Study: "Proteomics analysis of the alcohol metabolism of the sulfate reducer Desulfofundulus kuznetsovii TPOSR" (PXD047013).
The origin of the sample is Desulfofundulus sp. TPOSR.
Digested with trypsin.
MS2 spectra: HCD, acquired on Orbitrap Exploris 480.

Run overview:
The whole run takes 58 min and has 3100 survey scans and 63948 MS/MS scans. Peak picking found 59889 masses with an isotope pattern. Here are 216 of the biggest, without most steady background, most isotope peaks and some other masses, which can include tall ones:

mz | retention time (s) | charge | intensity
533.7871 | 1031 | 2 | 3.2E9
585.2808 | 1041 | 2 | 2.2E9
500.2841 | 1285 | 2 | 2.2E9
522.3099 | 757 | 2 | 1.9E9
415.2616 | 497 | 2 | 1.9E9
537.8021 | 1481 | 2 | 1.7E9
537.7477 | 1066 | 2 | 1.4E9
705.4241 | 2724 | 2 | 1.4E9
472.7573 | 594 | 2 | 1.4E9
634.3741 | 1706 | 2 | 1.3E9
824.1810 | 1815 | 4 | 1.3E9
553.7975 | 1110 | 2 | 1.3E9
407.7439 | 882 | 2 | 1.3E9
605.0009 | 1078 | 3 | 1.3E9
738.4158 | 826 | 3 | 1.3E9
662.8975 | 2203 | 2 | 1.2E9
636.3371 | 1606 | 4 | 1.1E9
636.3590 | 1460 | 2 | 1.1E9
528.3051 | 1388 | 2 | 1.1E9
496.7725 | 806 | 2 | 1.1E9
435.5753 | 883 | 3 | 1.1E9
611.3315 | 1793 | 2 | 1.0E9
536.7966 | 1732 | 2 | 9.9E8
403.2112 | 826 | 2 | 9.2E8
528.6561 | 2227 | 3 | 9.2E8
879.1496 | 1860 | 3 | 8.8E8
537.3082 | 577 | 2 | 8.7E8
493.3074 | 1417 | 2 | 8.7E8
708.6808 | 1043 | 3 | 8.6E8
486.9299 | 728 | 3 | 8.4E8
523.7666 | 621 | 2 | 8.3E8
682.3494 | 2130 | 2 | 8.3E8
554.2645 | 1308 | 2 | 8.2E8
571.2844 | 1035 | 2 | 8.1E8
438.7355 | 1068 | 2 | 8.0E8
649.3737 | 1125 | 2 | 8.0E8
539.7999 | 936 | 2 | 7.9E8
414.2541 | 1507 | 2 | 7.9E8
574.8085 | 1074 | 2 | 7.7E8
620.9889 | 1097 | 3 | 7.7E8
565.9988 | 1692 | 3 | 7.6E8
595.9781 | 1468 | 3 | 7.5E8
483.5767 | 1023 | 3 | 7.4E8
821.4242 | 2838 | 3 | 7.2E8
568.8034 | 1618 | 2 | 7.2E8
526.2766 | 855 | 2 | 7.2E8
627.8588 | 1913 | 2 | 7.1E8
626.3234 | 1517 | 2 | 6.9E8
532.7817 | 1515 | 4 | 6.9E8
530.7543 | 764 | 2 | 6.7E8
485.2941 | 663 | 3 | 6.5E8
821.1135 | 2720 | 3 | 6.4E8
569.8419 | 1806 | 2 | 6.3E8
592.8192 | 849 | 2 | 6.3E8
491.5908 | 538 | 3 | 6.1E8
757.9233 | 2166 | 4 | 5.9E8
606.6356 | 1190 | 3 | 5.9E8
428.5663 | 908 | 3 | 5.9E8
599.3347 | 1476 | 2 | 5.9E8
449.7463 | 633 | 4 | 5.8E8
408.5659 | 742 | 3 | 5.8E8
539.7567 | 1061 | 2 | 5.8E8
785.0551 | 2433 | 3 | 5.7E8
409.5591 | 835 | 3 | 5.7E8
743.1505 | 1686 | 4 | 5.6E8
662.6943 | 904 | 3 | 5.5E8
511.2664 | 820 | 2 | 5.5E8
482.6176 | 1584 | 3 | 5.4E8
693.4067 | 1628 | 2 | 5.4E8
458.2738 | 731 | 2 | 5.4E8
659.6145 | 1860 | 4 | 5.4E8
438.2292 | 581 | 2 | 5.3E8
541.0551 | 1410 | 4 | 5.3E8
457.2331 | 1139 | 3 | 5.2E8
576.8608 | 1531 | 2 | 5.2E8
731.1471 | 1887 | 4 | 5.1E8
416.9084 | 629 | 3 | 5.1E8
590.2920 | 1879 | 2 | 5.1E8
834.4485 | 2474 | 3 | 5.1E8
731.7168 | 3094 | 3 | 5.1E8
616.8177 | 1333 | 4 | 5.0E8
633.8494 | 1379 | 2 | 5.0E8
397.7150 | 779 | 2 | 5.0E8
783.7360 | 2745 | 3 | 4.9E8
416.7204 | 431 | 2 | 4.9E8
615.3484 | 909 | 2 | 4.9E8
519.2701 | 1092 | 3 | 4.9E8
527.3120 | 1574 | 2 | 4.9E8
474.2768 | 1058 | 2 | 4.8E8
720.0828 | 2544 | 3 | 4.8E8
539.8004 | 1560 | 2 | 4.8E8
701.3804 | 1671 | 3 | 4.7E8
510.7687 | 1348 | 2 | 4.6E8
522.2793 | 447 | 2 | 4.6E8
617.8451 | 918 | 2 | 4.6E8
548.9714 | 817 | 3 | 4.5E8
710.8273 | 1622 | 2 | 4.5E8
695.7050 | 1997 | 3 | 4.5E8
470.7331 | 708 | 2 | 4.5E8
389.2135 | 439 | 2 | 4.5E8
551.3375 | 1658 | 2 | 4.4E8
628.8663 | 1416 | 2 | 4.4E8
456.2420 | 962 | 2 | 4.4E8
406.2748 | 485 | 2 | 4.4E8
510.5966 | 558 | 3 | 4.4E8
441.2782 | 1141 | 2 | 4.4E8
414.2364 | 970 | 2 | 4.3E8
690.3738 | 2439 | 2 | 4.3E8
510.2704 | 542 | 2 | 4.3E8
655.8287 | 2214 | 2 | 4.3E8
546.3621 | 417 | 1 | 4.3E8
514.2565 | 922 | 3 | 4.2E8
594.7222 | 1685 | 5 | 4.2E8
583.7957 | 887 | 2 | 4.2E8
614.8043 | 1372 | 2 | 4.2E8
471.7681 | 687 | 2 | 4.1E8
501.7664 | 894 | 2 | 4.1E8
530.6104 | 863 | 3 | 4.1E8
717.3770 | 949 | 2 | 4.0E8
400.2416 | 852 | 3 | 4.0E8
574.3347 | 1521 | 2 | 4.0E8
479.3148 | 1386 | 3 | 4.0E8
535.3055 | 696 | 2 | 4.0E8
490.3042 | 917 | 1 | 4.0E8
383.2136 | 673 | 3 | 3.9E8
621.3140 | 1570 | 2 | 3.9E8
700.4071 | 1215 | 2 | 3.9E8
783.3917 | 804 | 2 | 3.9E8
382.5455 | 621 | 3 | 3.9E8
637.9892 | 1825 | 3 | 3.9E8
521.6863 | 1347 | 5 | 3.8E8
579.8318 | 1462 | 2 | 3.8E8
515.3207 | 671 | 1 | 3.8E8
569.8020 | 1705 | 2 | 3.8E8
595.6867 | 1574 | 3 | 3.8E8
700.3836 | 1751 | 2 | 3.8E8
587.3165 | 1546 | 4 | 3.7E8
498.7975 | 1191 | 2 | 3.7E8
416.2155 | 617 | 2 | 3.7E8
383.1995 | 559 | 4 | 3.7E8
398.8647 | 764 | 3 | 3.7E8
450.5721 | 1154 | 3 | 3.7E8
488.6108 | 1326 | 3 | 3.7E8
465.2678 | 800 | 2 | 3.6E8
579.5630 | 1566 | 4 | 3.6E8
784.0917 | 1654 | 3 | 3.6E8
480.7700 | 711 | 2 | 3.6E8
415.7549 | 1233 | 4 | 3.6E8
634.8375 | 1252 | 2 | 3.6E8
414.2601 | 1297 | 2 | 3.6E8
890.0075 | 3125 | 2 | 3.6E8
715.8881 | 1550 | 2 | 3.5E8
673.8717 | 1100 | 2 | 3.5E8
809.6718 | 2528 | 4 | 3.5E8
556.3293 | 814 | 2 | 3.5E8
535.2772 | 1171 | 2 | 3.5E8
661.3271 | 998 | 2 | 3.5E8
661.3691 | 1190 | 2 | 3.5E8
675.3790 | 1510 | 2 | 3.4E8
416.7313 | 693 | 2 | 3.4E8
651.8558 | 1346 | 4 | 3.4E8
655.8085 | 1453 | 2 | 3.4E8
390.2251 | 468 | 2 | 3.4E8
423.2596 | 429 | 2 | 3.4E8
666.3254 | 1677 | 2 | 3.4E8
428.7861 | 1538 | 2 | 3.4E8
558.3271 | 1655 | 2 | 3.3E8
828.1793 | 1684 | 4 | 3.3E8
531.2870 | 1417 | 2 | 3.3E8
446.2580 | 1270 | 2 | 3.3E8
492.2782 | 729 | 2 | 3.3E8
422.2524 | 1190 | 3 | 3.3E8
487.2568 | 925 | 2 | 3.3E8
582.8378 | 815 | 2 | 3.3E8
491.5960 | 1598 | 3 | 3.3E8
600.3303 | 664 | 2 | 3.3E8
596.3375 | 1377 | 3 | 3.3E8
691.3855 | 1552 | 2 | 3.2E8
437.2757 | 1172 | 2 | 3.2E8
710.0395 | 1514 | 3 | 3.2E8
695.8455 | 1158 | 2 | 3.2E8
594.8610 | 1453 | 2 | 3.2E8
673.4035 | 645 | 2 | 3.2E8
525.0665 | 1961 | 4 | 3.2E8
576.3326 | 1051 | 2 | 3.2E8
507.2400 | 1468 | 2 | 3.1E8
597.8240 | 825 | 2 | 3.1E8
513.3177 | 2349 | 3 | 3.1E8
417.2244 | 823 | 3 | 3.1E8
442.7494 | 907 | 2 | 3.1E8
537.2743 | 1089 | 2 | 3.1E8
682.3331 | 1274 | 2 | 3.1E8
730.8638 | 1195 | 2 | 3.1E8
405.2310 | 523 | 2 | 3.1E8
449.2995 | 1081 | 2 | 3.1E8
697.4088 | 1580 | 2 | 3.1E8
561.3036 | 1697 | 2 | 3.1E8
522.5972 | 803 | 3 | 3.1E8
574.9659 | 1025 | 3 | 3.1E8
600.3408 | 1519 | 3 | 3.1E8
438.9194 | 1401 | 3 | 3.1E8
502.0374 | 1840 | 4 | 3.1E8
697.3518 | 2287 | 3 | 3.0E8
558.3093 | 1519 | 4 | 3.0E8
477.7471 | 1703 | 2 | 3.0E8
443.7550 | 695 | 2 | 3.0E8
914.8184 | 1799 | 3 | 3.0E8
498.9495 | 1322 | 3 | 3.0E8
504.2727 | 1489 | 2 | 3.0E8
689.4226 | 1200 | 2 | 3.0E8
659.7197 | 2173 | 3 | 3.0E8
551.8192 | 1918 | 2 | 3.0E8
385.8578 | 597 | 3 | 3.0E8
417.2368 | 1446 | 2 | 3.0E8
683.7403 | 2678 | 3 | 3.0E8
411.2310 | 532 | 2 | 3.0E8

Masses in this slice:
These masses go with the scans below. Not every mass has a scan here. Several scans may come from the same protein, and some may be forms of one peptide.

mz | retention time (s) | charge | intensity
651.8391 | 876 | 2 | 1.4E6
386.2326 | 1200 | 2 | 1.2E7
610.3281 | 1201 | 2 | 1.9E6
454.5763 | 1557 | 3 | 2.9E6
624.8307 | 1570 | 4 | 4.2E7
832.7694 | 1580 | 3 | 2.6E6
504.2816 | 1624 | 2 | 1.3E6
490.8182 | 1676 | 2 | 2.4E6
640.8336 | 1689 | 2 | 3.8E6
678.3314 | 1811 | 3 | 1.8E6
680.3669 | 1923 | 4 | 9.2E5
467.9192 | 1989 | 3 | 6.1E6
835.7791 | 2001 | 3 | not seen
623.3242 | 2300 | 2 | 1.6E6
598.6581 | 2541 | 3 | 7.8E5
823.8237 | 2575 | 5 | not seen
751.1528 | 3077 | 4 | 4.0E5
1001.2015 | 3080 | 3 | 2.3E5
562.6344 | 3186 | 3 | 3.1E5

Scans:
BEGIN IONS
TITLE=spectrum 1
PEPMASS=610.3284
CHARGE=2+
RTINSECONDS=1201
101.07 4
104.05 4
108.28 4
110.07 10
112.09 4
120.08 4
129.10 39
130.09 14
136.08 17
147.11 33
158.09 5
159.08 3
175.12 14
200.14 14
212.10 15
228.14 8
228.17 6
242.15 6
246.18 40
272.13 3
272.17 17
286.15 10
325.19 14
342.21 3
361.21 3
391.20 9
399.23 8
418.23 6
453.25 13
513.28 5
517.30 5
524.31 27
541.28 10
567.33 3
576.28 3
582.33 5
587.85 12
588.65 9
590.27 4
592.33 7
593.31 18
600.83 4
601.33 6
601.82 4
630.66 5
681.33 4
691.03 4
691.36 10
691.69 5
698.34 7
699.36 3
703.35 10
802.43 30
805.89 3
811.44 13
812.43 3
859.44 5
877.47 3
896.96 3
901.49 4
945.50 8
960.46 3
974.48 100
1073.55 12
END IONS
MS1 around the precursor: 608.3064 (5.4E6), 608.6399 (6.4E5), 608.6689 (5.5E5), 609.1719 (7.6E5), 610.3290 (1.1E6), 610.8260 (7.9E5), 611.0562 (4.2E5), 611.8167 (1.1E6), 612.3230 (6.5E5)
Interpreted peaks: y1 +K (147.11), y2 +V (246.18), y3 +D (361.21), y4 +G (418.23), y5 +V (517.30), y9^2+ (524.31), b5 (590.27), b6 +L (703.35), b7 +V (802.43), b8 +G (859.44), b9 +D (974.48), b10 +V (1073.55), y1-H2O (129.10), y1-NH3 (130.09), y2-H2O (228.17), p-H2O^2+ (601.33), p-NH3^2+ (601.82), immonium R-NH3 (112.09), immonium F (120.08)
Peptide matches:
1. GDNRFLVGDVK, probability 99%

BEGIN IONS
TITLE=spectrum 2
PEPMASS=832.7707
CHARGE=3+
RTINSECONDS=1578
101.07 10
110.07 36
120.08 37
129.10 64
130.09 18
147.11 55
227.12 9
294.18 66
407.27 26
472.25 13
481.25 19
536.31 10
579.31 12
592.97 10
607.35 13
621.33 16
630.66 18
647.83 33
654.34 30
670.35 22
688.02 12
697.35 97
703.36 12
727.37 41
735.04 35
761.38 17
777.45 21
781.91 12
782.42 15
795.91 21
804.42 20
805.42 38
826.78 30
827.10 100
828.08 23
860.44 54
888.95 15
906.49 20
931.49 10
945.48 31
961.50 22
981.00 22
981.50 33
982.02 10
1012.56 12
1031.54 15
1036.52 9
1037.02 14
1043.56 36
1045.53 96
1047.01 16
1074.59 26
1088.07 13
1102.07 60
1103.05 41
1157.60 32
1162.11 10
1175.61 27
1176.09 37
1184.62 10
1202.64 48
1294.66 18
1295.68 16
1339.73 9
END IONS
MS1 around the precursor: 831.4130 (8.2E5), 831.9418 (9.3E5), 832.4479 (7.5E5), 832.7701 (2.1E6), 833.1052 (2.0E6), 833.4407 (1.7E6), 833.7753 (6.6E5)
Interpreted peaks: y1 +K (147.11), y2 +F (294.18), y3 +L (407.27), y4 +E (536.31), y5 +A (607.35), y7 +GL (777.45), y8 +E (906.49), y9 +H (1043.56), y10 +N (1157.60), y10^2+ (579.31), y11 +H (1294.66), y11^2+ (647.83), b8 (860.44), b9 +T (961.50), b9^2+ (481.25), b10 +L (1074.59), b11 +Q (1202.64), b12^2+ +H (670.35), b13^2+ +N (727.37), b14^2+ +H (795.91), b16^2+ +EG (888.95), b17^2+ +L (945.48), b18^2+ +A (981.00), b19^2+ +E (1045.53), b20^2+ +L (1102.07), b21^2+ +F (1175.61), y1-H2O (129.10), y1-NH3 (130.09), y12-NH3^2+ (703.36), b9-H2O^2+ (472.25), b11-H2O (1184.62), b19-H2O^2+ (1036.52), b19-NH3^2+ (1037.02), p-NH3^3+ (827.10), immonium Q (101.07), immonium H (110.07), immonium F (120.08), b18^2+ isotope (981.50)
Peptide matches:
1. SR[Methyl]E[Methyl]TVSTATLQHNHEGLAELFK, probability 60%

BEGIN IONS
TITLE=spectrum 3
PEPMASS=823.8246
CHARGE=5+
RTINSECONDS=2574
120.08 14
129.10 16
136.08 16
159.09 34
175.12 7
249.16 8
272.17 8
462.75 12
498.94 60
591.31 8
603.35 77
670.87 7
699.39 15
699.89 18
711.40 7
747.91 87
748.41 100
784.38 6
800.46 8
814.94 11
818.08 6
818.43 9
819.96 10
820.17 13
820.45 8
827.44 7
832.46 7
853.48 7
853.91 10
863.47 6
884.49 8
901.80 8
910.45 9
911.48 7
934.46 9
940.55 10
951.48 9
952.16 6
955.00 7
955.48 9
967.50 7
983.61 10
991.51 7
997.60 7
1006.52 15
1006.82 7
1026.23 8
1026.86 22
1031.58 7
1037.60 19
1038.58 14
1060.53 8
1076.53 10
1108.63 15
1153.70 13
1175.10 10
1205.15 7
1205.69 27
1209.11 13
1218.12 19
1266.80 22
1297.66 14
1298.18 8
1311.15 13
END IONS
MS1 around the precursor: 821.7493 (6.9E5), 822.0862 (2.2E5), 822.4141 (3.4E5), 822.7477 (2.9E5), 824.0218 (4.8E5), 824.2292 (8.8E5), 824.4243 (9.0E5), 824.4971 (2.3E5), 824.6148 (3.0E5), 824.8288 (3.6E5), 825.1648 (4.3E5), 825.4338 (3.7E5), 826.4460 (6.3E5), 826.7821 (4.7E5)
Interpreted peaks: y1 +R (175.12), y13^2+ (670.87), y14^2+ +G (699.39), y15^2+ +P (747.91), y15^3+ (498.94), y25^3+ (951.48), y27^3+ +PE (1026.86), b6 (827.44), b7^2+ +P (462.75), b8 +L (1037.60), b19^2+ (1218.12), b20^2+ +W (1311.15), b19-H2O^2+ (1209.11), a2 (272.17), immonium W (159.09), y14^2+ isotope (699.89), y15^2+ isotope (748.41)
Peptide matches:
1. WLERLEPLPEDWLRQQEESWPGGGAELVSPGELRR, probability 90%

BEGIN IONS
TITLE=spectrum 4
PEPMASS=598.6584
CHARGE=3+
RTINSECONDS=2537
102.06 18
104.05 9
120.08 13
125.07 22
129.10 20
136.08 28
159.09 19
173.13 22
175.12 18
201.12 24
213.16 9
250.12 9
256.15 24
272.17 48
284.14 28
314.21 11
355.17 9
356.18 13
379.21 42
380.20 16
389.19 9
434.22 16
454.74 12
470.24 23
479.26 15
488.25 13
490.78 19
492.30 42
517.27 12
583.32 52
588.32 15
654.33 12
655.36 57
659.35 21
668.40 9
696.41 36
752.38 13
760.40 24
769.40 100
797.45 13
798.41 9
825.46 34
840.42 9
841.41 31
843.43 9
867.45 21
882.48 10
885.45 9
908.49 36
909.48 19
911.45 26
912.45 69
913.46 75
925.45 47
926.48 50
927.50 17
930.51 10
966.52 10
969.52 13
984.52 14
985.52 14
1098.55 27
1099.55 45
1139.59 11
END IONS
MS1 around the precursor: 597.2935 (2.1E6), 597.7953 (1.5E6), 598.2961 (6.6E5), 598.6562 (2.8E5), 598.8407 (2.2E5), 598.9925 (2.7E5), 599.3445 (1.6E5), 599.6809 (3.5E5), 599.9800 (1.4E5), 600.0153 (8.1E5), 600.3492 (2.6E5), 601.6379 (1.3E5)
Interpreted peaks: y1 +R (175.12), y3 +FG (379.21), y4 +L (492.30), y5 +Y (655.36), y6 +N (769.40), y8 +TV (969.52), y9 +E (1098.55), b4 (470.24), b5 +I (583.32), b6 +L (696.41), b7 +E (825.46), b8 +T (926.48), b10 +VN (1139.59), y6-NH3 (752.38), b8-H2O (908.49), b8-NH3 (909.48), b8-H2O^2+ (454.74), a7 (797.45), int(TV-CO) (173.13), int(TV) (201.12), immonium E (102.06), immonium F (120.08), immonium Y (136.08)
Peptide matches:
1. SRPEILETVNYLFGR, probability 99%

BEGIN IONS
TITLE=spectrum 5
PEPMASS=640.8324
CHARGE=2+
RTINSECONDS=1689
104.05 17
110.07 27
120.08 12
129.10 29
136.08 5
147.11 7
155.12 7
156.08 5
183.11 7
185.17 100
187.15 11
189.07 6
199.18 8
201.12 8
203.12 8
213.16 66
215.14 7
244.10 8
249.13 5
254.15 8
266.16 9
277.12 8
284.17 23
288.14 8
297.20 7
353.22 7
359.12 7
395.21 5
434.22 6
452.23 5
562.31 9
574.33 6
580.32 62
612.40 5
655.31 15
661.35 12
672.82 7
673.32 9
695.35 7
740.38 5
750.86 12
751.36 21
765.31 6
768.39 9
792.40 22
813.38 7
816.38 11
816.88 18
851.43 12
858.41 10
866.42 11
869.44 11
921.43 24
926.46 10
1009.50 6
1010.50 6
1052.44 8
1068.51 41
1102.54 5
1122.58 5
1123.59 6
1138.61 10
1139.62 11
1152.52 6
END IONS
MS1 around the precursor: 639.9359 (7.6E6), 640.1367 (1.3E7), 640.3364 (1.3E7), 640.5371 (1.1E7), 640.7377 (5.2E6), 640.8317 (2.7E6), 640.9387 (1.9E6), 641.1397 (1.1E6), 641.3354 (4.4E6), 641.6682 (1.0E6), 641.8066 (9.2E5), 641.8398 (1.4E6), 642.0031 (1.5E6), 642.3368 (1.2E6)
Interpreted peaks: y1 +K (147.11), y5 (574.33), y6 +S (661.35), y7 +M (792.40), y9 +FE (1068.51), b2 +VI (213.16), y1-H2O (129.10), a2 (185.17), immonium M (104.05), immonium F (120.08)
Peptide matches:
1. VIFEMSGQEIK, probability 99%

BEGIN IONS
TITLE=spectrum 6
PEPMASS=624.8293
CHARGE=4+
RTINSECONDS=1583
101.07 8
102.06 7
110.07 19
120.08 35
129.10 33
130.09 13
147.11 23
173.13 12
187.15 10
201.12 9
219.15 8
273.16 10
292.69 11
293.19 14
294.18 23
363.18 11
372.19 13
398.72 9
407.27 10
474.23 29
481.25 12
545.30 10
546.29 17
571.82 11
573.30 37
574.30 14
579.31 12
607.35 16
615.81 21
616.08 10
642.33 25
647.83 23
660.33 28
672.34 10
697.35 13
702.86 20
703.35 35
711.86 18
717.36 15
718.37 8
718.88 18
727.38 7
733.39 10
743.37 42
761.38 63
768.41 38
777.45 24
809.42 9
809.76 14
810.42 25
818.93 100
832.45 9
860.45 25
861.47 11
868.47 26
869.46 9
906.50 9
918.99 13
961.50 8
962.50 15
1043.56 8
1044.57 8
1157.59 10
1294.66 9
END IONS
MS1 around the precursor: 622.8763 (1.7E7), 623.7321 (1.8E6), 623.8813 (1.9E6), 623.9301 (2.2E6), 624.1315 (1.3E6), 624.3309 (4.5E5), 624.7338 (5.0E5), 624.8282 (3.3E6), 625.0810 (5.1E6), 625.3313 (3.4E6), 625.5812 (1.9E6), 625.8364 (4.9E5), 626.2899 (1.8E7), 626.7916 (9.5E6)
Interpreted peaks: y1 +K (147.11), y2 +F (294.18), y3 +L (407.27), y5 +AE (607.35), y7 +GL (777.45), y8 +E (906.50), y9 +H (1043.56), y10 +N (1157.59), y10^2+ (579.31), y11 +H (1294.66), y11^2+ (647.83), y12^2+ +Q (711.86), y13^2+ +L (768.41), y14^2+ +T (818.93), y14^3+ (546.29), b8 (860.45), b9 +T (961.50), b9^2+ (481.25), b13^2+ (727.38), b19^3+ (697.35), y1-H2O (129.10), y1-NH3 (130.09), y12-H2O^2+ (702.86), y12-NH3^2+ (703.35), y14-NH3^2+ (810.42), b13-H2O^2+ (718.37), a8 (832.45), int(TV-CO) (173.13), int(TV) (201.12), immonium Q (101.07), immonium E (102.06), immonium H (110.07), immonium F (120.08), y9 isotope (1044.57)
Peptide matches:
1. SR[Methyl]E[Methyl]TVSTATLQHNHEGLAELFK, probability 75%

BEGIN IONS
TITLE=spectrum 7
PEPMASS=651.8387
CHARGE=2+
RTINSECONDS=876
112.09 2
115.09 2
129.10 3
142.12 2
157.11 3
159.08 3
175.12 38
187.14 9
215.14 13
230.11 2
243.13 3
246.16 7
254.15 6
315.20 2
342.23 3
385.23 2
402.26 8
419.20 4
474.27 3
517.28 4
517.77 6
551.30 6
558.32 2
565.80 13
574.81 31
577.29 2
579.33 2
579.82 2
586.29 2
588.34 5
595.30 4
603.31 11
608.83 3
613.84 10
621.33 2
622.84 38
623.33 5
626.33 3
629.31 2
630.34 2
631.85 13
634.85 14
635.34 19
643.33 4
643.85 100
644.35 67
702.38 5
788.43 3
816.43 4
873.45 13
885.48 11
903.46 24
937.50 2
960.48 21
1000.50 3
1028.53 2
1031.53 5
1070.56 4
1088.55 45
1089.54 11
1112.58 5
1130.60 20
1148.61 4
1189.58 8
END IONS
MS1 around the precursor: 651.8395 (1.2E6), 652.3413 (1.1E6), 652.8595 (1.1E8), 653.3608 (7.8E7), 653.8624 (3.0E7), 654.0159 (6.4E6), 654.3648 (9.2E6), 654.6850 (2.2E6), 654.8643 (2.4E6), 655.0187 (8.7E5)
Interpreted peaks: y1 +R (175.12), y2 +A (246.16), y4 +EV (474.27), y5 +E (603.31), y6 +V (702.38), y7 +N (816.43), y8 +G (873.45), y9 +S (960.48), y12 +TGA (1189.58), y12^2+ (595.30), b2 +IT (215.14), y1-H2O (157.11), b3-H2O (254.15), a2 (187.14), p-NH3^2+ (643.33), int(TGA) (230.11), immonium R-NH3 (112.09)
Peptide matches:
1. ITGASGNVEEVAR, probability 99%

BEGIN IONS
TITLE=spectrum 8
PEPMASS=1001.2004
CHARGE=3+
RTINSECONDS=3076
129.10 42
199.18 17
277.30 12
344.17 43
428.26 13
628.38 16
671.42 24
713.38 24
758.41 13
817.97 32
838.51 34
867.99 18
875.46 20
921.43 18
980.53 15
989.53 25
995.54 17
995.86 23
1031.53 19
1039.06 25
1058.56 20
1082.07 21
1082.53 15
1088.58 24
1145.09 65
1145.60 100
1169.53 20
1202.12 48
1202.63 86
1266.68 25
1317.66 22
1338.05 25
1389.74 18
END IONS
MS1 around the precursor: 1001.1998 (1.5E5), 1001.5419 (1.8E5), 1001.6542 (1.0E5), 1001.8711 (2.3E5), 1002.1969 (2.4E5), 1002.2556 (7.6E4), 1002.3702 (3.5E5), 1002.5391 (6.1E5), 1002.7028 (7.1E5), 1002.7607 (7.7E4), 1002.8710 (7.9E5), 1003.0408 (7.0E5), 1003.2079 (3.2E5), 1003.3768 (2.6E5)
Interpreted peaks: y11 (1169.53), y16^2+ (875.46), y18^2+ +LD (989.53), y21^2+ +PVD (1145.09), y22^2+ +N (1202.12), b6 (713.38), b14^2+ (817.97), y7-H2O^2+ (344.17), y18-H2O^2+ (980.53), a2 (199.18), p-NH3^3+ (995.54), y21^2+ isotope (1145.60), y22^2+ isotope (1202.63)
Peptide matches:
1. LLDEKNPVDLDRLLVVTFTDAAAGEMR, probability 60%

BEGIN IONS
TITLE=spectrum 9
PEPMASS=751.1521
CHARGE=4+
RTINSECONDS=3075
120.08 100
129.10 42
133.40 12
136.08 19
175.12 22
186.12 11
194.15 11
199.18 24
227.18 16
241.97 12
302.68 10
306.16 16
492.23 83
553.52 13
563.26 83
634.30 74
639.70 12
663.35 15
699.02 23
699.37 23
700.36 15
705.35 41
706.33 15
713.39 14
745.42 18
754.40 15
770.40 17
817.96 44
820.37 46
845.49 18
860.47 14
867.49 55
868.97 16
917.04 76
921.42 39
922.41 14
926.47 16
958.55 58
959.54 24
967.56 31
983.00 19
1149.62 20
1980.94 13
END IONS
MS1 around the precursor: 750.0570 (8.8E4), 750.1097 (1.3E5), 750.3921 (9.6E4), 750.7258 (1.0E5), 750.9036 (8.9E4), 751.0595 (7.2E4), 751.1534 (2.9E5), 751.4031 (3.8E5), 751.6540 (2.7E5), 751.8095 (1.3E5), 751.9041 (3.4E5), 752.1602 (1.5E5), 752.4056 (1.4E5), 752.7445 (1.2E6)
Interpreted peaks: y1 +R (175.12), y2 +M (306.16), y4 +GE (492.23), y5 +A (563.26), y6 +A (634.30), y7 +A (705.35), y8 +D (820.37), y9 +T (921.42), b2 +LL (227.18), b6 (713.39), b14^2+ (817.96), b15^2+ +V (867.49), b16^2+ +V (917.04), b17^2+ +T (967.56), b17-H2O^2+ (958.55), a2 (199.18), immonium F (120.08)
Peptide matches:
1. LLDEKNPVDLDRLLVVTFTDAAAGEMR, probability 99%

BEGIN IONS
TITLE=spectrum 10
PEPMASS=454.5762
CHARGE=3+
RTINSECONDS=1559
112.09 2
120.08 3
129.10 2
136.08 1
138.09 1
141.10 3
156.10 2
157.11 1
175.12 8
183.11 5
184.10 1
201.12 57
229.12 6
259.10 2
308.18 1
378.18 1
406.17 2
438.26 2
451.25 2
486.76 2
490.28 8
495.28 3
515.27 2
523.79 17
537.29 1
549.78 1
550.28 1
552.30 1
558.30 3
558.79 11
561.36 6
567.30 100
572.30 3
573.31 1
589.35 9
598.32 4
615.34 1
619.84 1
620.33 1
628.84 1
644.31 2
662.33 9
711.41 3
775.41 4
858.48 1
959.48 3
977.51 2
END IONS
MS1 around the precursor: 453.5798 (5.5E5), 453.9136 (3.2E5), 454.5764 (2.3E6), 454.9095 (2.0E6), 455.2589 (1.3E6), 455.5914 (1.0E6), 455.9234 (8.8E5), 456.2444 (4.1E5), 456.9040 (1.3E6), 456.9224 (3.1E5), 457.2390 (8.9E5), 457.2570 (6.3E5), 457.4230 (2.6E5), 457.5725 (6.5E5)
Interpreted peaks: y1 +R (175.12), y4^2+ +FHR (308.18), y6^2+ +FL (438.26), y7^2+ +N (495.28), y8^2+ +G (523.79), y9^2+ +S (567.30), b2 +DL (229.12), y1-H2O (157.11), y3-NH3 (451.25), y4-NH3 (598.32), y6-NH3 (858.48), y7-NH3^2+ (486.76), y8-NH3^2+ (515.27), y9-H2O^2+ (558.30), y9-NH3^2+ (558.79), a2 (201.12), int(SGN) (259.10), int(SGNF) (406.17), immonium R-NH3 (112.09), immonium F (120.08)
Peptide matches:
1. DLSGNFLFHRR, probability 99%

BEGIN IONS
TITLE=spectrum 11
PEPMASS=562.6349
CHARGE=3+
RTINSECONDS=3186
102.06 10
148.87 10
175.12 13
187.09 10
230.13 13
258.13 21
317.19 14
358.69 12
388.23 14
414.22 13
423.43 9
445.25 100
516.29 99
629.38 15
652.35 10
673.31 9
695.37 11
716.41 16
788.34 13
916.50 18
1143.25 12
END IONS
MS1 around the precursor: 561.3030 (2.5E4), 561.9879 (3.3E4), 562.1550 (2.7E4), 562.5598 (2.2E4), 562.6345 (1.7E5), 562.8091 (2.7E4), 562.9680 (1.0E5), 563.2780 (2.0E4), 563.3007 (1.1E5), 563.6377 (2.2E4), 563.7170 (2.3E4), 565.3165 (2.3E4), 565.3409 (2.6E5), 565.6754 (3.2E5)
Interpreted peaks: y1 +R (175.12), y3 +AA (317.19), y4 +A (388.23), y5 +G (445.25), y6 +A (516.29), y7 +L (629.38), y8 +S (716.41), y10 +AE (916.50), b2 +AW (258.13), y9-H2O^2+ (414.22), a2 (230.13), immonium E (102.06)
Peptide matches:
1. AWLNWVAESLAGAAAR, probability 99%

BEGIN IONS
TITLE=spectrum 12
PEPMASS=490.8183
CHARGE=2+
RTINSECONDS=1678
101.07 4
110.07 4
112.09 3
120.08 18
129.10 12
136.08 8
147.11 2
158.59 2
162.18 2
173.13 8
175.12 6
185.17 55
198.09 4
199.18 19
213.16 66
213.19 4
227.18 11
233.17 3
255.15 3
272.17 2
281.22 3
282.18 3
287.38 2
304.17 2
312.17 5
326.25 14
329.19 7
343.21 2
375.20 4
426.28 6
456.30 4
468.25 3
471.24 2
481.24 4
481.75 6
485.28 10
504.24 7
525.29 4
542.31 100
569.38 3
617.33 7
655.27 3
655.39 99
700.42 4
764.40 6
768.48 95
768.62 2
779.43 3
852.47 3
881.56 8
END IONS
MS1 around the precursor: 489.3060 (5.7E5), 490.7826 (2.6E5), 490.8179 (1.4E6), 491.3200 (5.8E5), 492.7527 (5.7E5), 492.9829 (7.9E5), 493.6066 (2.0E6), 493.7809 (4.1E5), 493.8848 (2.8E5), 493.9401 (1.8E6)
Interpreted peaks: y1 +R (175.12), y2 +P (272.17), y3 +G (329.19), y5 +GV (485.28), y6 +G (542.31), y7 +L (655.39), y8 +I (768.48), y9 +L (881.56), b2 +VL (213.16), b3 +I (326.25), y2-NH3 (255.15), y3-NH3 (312.17), a2 (185.17), int(LI-CO) (199.18), int(LI) (227.18), immonium R-NH3 (112.09)
Peptide matches:
1. VLILGGVGPR, probability 99%

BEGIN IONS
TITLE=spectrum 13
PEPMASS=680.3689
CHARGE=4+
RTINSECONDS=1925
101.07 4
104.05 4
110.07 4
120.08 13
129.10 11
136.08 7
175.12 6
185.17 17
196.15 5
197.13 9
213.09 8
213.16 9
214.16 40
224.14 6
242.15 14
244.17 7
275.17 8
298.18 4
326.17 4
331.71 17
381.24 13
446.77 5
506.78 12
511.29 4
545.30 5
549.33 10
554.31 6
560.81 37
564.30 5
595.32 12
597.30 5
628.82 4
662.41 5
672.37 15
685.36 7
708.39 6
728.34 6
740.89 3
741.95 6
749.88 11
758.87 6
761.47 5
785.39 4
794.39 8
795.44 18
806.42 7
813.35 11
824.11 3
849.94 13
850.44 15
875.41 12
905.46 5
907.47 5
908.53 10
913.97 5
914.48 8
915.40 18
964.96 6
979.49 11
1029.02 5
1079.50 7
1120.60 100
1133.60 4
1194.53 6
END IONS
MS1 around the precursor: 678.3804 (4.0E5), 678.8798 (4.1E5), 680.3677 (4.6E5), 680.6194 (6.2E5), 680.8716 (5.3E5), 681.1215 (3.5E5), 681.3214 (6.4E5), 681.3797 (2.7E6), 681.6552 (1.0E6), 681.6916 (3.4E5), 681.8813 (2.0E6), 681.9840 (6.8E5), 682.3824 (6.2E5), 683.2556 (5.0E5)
Interpreted peaks: y1 +R (175.12), y9^2+ (506.78), y10^2+ +D (564.30), y11^2+ +E (628.82), y12^2+ +L (685.36), y13^2+ +E (749.88), y14^2+ +L (806.42), y15^2+ +S (849.94), y16^2+ +Q (913.97), y17^2+ +M (979.49), y18^2+ +V (1029.02), b5 (549.33), b5^2+ (275.17), b6 +L (662.41), b6^2+ (331.71), b7 +V (761.47), b7^2+ (381.24), b8^2+ +M (446.77), b8^3+ (298.18), b10^2+ +QS (554.31), y7-NH3 (785.39), y13-H2O^2+ (740.89), y16-NH3^2+ (905.46), b10-H2O^2+ (545.30), int(DLP) (326.17), immonium Q (101.07), immonium M (104.05), immonium H (110.07), y15^2+ isotope (850.44)
Peptide matches:
1. GRVVHLVMQSLELEDLPDEAGVRR, probability 99%
Probable second peptide in the scan: IVGFSTDQDGFFMESHPK (3+, m/z 681.32): b2 (213.16), y2 (244.17), y5 (597.30), y6 (728.34), y7 (875.41), y9 (1079.50), y10 (1194.53)

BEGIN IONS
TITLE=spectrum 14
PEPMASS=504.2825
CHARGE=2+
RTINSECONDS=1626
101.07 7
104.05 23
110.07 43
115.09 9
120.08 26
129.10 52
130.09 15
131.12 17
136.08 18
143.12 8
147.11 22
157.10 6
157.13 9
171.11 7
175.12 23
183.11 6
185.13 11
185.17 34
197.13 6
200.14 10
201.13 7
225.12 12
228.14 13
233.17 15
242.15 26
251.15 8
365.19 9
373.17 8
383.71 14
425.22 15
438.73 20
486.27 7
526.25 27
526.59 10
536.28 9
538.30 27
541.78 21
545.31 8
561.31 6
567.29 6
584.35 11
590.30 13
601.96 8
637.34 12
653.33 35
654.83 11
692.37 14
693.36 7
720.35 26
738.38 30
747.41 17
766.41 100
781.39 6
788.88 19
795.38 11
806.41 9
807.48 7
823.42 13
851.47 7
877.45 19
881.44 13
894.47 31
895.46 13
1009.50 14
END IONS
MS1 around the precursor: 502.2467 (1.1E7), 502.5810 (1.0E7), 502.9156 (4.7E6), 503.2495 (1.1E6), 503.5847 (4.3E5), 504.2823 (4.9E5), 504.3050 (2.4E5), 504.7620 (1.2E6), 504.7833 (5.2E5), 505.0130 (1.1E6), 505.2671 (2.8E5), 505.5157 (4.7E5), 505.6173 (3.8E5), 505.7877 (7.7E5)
Interpreted peaks: y1 +R (175.12), y3 +YS (425.22), y4 +L (538.30), y5 +D (653.33), y6 +L (766.41), y6^2+ (383.71), y7 +Q (894.47), b2 +IQ (242.15), y7-H2O^2+ (438.73), b2-NH3 (225.12), immonium Q (101.07), immonium Y (136.08)
Peptide matches:
1. IQLDLYSR, probability 95%

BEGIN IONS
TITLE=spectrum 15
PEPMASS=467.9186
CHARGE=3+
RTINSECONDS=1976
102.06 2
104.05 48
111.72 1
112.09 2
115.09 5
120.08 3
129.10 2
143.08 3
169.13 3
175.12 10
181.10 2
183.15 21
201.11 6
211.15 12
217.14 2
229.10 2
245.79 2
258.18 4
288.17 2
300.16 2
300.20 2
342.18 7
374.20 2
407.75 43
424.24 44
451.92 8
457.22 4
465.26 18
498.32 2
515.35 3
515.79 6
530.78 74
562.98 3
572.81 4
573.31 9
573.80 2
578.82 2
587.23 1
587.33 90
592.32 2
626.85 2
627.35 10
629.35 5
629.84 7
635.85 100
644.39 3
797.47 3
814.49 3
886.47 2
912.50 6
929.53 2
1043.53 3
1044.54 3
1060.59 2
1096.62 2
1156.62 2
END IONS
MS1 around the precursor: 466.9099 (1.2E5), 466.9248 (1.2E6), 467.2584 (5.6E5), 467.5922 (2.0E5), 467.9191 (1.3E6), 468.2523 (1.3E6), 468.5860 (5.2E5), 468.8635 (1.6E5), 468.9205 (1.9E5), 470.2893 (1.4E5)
Interpreted peaks: y1 +R (175.12), y4 +ALR (515.35), y4^2+ (258.18), y5 +E (644.39), y7 +GL (814.49), y7^2+ (407.75), y8 +D (929.53), y8^2+ (465.26), y9^2+ +M (530.78), y10^2+ +L (587.33), y11^2+ +P (635.85), y11^3+ (424.24), b2 +MP (229.10), b3 +L (342.18), y4-NH3 (498.32), y7-NH3 (797.47), y8-NH3 (912.50), y9-NH3 (1043.53), y10-NH3 (1156.62), y10-NH3^2+ (578.82), y11-H2O^2+ (626.85), a2 (201.11), int(PL-CO) (183.15), int(PL) (211.15), int(GLE) (300.16), int(PLMD) (457.22), immonium E (102.06), immonium M (104.05), immonium R-NH3 (112.09)
Peptide matches:
1. MPLMDGLEALRR, probability 99%

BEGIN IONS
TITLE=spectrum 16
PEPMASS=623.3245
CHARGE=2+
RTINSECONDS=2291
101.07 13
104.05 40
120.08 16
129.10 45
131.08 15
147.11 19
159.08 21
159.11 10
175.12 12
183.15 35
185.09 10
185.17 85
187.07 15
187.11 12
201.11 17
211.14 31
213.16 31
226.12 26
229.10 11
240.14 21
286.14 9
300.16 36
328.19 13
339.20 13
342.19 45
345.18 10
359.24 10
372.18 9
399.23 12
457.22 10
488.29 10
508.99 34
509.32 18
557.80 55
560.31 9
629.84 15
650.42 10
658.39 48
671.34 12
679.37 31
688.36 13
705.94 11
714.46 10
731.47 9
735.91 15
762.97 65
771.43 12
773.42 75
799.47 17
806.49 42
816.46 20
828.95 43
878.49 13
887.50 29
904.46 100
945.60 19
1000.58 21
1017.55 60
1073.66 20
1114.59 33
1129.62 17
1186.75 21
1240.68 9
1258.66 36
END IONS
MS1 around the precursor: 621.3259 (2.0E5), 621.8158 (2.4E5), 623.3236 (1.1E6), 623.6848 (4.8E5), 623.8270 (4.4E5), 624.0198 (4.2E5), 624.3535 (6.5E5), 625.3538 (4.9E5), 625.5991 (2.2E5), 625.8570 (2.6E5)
Against scan 15, the neutral mass is about 156.10 Da lighter. Recurring here: scan 15's b2, b3 and y1. Moved by the same mass, divided by the ion's charge: that scan's y4 to 359.24 (y3 here), y5 to 488.29 (y4 here), y7 to 658.39 (y6 here), y8 to 773.42 (y7 here), y11^2+ to 557.80 (y10^2+ here).
Interpreted peaks: y1 +R (175.12), y3 +AL (359.24), y4 +E (488.29), y6 +GL (658.39), y7 +D (773.42), y8 +M (904.46), y9 +L (1017.55), y10 +P (1114.59), y10^2+ (557.80), b2 +MP (229.10), b3 +L (342.19), a2 (201.11), int(DGL) (286.14), int(GLE) (300.16), int(PLMD) (457.22), immonium M (104.05)
Peptide matches:
1. MPLMDGLEALR, probability 99%
Probable second peptide in the scan: ASVSPQLLQTLKTELIK (3+, m/z 623.71): y1 (147.11), b2 (159.08), b4 (345.18), y6 (731.47), y8 (945.60), y9 (1073.66), y10 (1186.75)

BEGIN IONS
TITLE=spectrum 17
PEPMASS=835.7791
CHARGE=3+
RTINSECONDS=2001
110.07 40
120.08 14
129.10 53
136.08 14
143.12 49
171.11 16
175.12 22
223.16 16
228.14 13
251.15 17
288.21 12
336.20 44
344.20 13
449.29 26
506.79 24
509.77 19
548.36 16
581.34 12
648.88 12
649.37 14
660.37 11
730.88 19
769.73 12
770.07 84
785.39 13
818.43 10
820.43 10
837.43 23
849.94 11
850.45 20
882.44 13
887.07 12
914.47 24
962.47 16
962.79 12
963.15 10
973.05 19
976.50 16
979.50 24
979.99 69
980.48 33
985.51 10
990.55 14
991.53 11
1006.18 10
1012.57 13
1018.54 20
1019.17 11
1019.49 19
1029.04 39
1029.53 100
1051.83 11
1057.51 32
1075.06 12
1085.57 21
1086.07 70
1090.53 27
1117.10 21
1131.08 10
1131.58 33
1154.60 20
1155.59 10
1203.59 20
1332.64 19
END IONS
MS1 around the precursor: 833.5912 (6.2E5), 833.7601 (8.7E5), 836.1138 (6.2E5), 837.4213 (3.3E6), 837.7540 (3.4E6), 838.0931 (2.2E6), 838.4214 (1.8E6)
Against scan 13, the neutral mass is about 213.13 Da lighter. Recurring here: that scan's y1, y9^2+, y15^2+, y17^2+ and y18^2+. Shifted by that mass: that scan's b5 to 336.20 (b3 here), b6 to 449.29 (b4 here).
Interpreted peaks: y1 +R (175.12), y6^2+ (344.20), y9 +LPD (1012.57), y9^2+ (506.79), y15^2+ (849.94), y17^2+ +MQ (979.50), y18^2+ +V (1029.04), y19^2+ +L (1085.57), b3 +VVH (336.20), b4 +L (449.29), b5 +V (548.36), y7-NH3 (785.39), y8-NH3 (882.44), b9-NH3 (990.55), b19-H2O^2+ (1029.53), int(AGV) (228.14), immonium H (110.07)
Peptide matches:
1. VVHLVMQSLELEDLPDEAGVRR, probability 90%

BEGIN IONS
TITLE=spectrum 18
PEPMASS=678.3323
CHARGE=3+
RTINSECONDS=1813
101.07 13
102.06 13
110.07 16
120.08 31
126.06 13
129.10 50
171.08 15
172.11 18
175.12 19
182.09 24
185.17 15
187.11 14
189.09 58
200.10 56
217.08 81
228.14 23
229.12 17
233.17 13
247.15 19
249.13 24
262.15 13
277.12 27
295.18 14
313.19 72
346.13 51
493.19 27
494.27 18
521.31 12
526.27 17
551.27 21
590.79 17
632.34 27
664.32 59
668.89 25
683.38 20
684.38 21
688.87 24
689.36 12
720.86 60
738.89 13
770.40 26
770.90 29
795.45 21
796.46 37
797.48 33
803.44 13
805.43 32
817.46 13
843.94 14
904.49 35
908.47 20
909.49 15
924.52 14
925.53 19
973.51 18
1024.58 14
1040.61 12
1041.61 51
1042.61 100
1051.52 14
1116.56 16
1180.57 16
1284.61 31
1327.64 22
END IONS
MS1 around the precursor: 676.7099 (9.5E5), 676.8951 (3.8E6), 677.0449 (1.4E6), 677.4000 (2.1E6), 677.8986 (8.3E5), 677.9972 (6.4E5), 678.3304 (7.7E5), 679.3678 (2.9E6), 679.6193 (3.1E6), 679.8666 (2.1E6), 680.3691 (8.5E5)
Interpreted peaks: y1 +R (175.12), y2 +S (262.15), y7 (817.46), y8 +S (904.49), y9 +M[Oxidation] (1051.52), y9^2+ (526.27), y10 +E (1180.57), y10^2+ (590.79), y11 +F (1327.64), y11^2+ (664.32), y12^2+ +I (720.86), y13^2+ +V (770.40), y14^2+ +F (843.94), b2 +SE (217.08), b3 +E (346.13), b4 +F (493.19), y9-CH4SO^2+ (494.27), y12-CH4SO^2+ (688.87), a2 (189.09), immonium Q (101.07), immonium E (102.06), immonium F (120.08), y13^2+ isotope (770.90)
Peptide matches:
1. SEEFVIFEM[Oxidation]SGQEIKSR selected as M+1, probability 99%

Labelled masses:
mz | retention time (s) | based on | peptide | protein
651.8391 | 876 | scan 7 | ITGASGNVEEVAR | Predicted Fe-Mo cluster-binding protein, NifX family (A0A1M6I8T3)
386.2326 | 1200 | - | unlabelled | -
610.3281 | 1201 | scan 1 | GDNRFLVGDVK | addA
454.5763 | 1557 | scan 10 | DLSGNFLFHRR | addA
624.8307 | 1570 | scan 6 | SR[Methyl]E[Methyl]TVSTATLQHNHEGLAELFK (uncertain) | Predicted Fe-Mo cluster-binding protein, NifX family (A0A1M6I8T3), if the peptide is right
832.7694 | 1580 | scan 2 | SR[Methyl]E[Methyl]TVSTATLQHNHEGLAELFK (uncertain) | Predicted Fe-Mo cluster-binding protein, NifX family (A0A1M6I8T3), if the peptide is right
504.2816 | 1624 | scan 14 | IQLDLYSR | addA
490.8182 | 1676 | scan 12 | VLILGGVGPR | Predicted Fe-Mo cluster-binding protein, NifX family (A0A1M6I8T3)
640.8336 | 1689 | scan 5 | VIFEMSGQEIK | Predicted Fe-Mo cluster-binding protein, NifX family (A0A1M6I8T3)
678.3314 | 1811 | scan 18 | SEEFVIFEM[Oxidation]SGQEIKSR selected as M+1 | Predicted Fe-Mo cluster-binding protein, NifX family (A0A1M6I8T3)
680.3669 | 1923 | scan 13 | GRVVHLVMQSLELEDLPDEAGVRR | addA
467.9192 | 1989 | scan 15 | MPLMDGLEALRR | Stage 0 sporulation protein A homolog (A0A1M6JLR9)
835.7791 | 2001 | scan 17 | VVHLVMQSLELEDLPDEAGVRR | addA
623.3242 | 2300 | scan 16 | MPLMDGLEALR | Stage 0 sporulation protein A homolog (A0A1M6JLR9)
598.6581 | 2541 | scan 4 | SRPEILETVNYLFGR | addA
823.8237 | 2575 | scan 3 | WLERLEPLPEDWLRQQEESWPGGGAELVSPGELRR | addA
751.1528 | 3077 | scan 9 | LLDEKNPVDLDRLLVVTFTDAAAGEMR | addA
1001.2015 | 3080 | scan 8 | LLDEKNPVDLDRLLVVTFTDAAAGEMR (uncertain) | addA, if the peptide is right
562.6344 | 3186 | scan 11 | AWLNWVAESLAGAAAR | addA

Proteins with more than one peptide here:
- Scans 1, 3, 4, 9, 10, 11, 13, 14 and 17: 9 peptides of ATP-dependent helicase/nuclease subunit A (addA, A0A1M6H9V7, Desulfofundulus thermosubterraneus). These scans cover residues 43-69, 197-212, 441-451, 495-509, 851-861, 1014-1048, 1134-1157 and 1271-1278 of its 1304 residues. Scan 8 may belong here too.
- Scans 5, 7, 12 and 18: 4 peptides of Predicted Fe-Mo cluster-binding protein, NifX family (SAMN02745219_02248, A0A1M6I8T3, Desulfofundulus thermosubterraneus). These scans cover residues 19-35, 61-70 and 83-95 of its 126 residues. Scans 2 and 6 may belong here too.
- Scans 15 and 16: 2 peptides of Stage 0 sporulation protein A homolog (SAMN02745219_02646, A0A1M6JLR9, Desulfofundulus thermosubterraneus). These scans cover residues 59-70 of its 136 residues.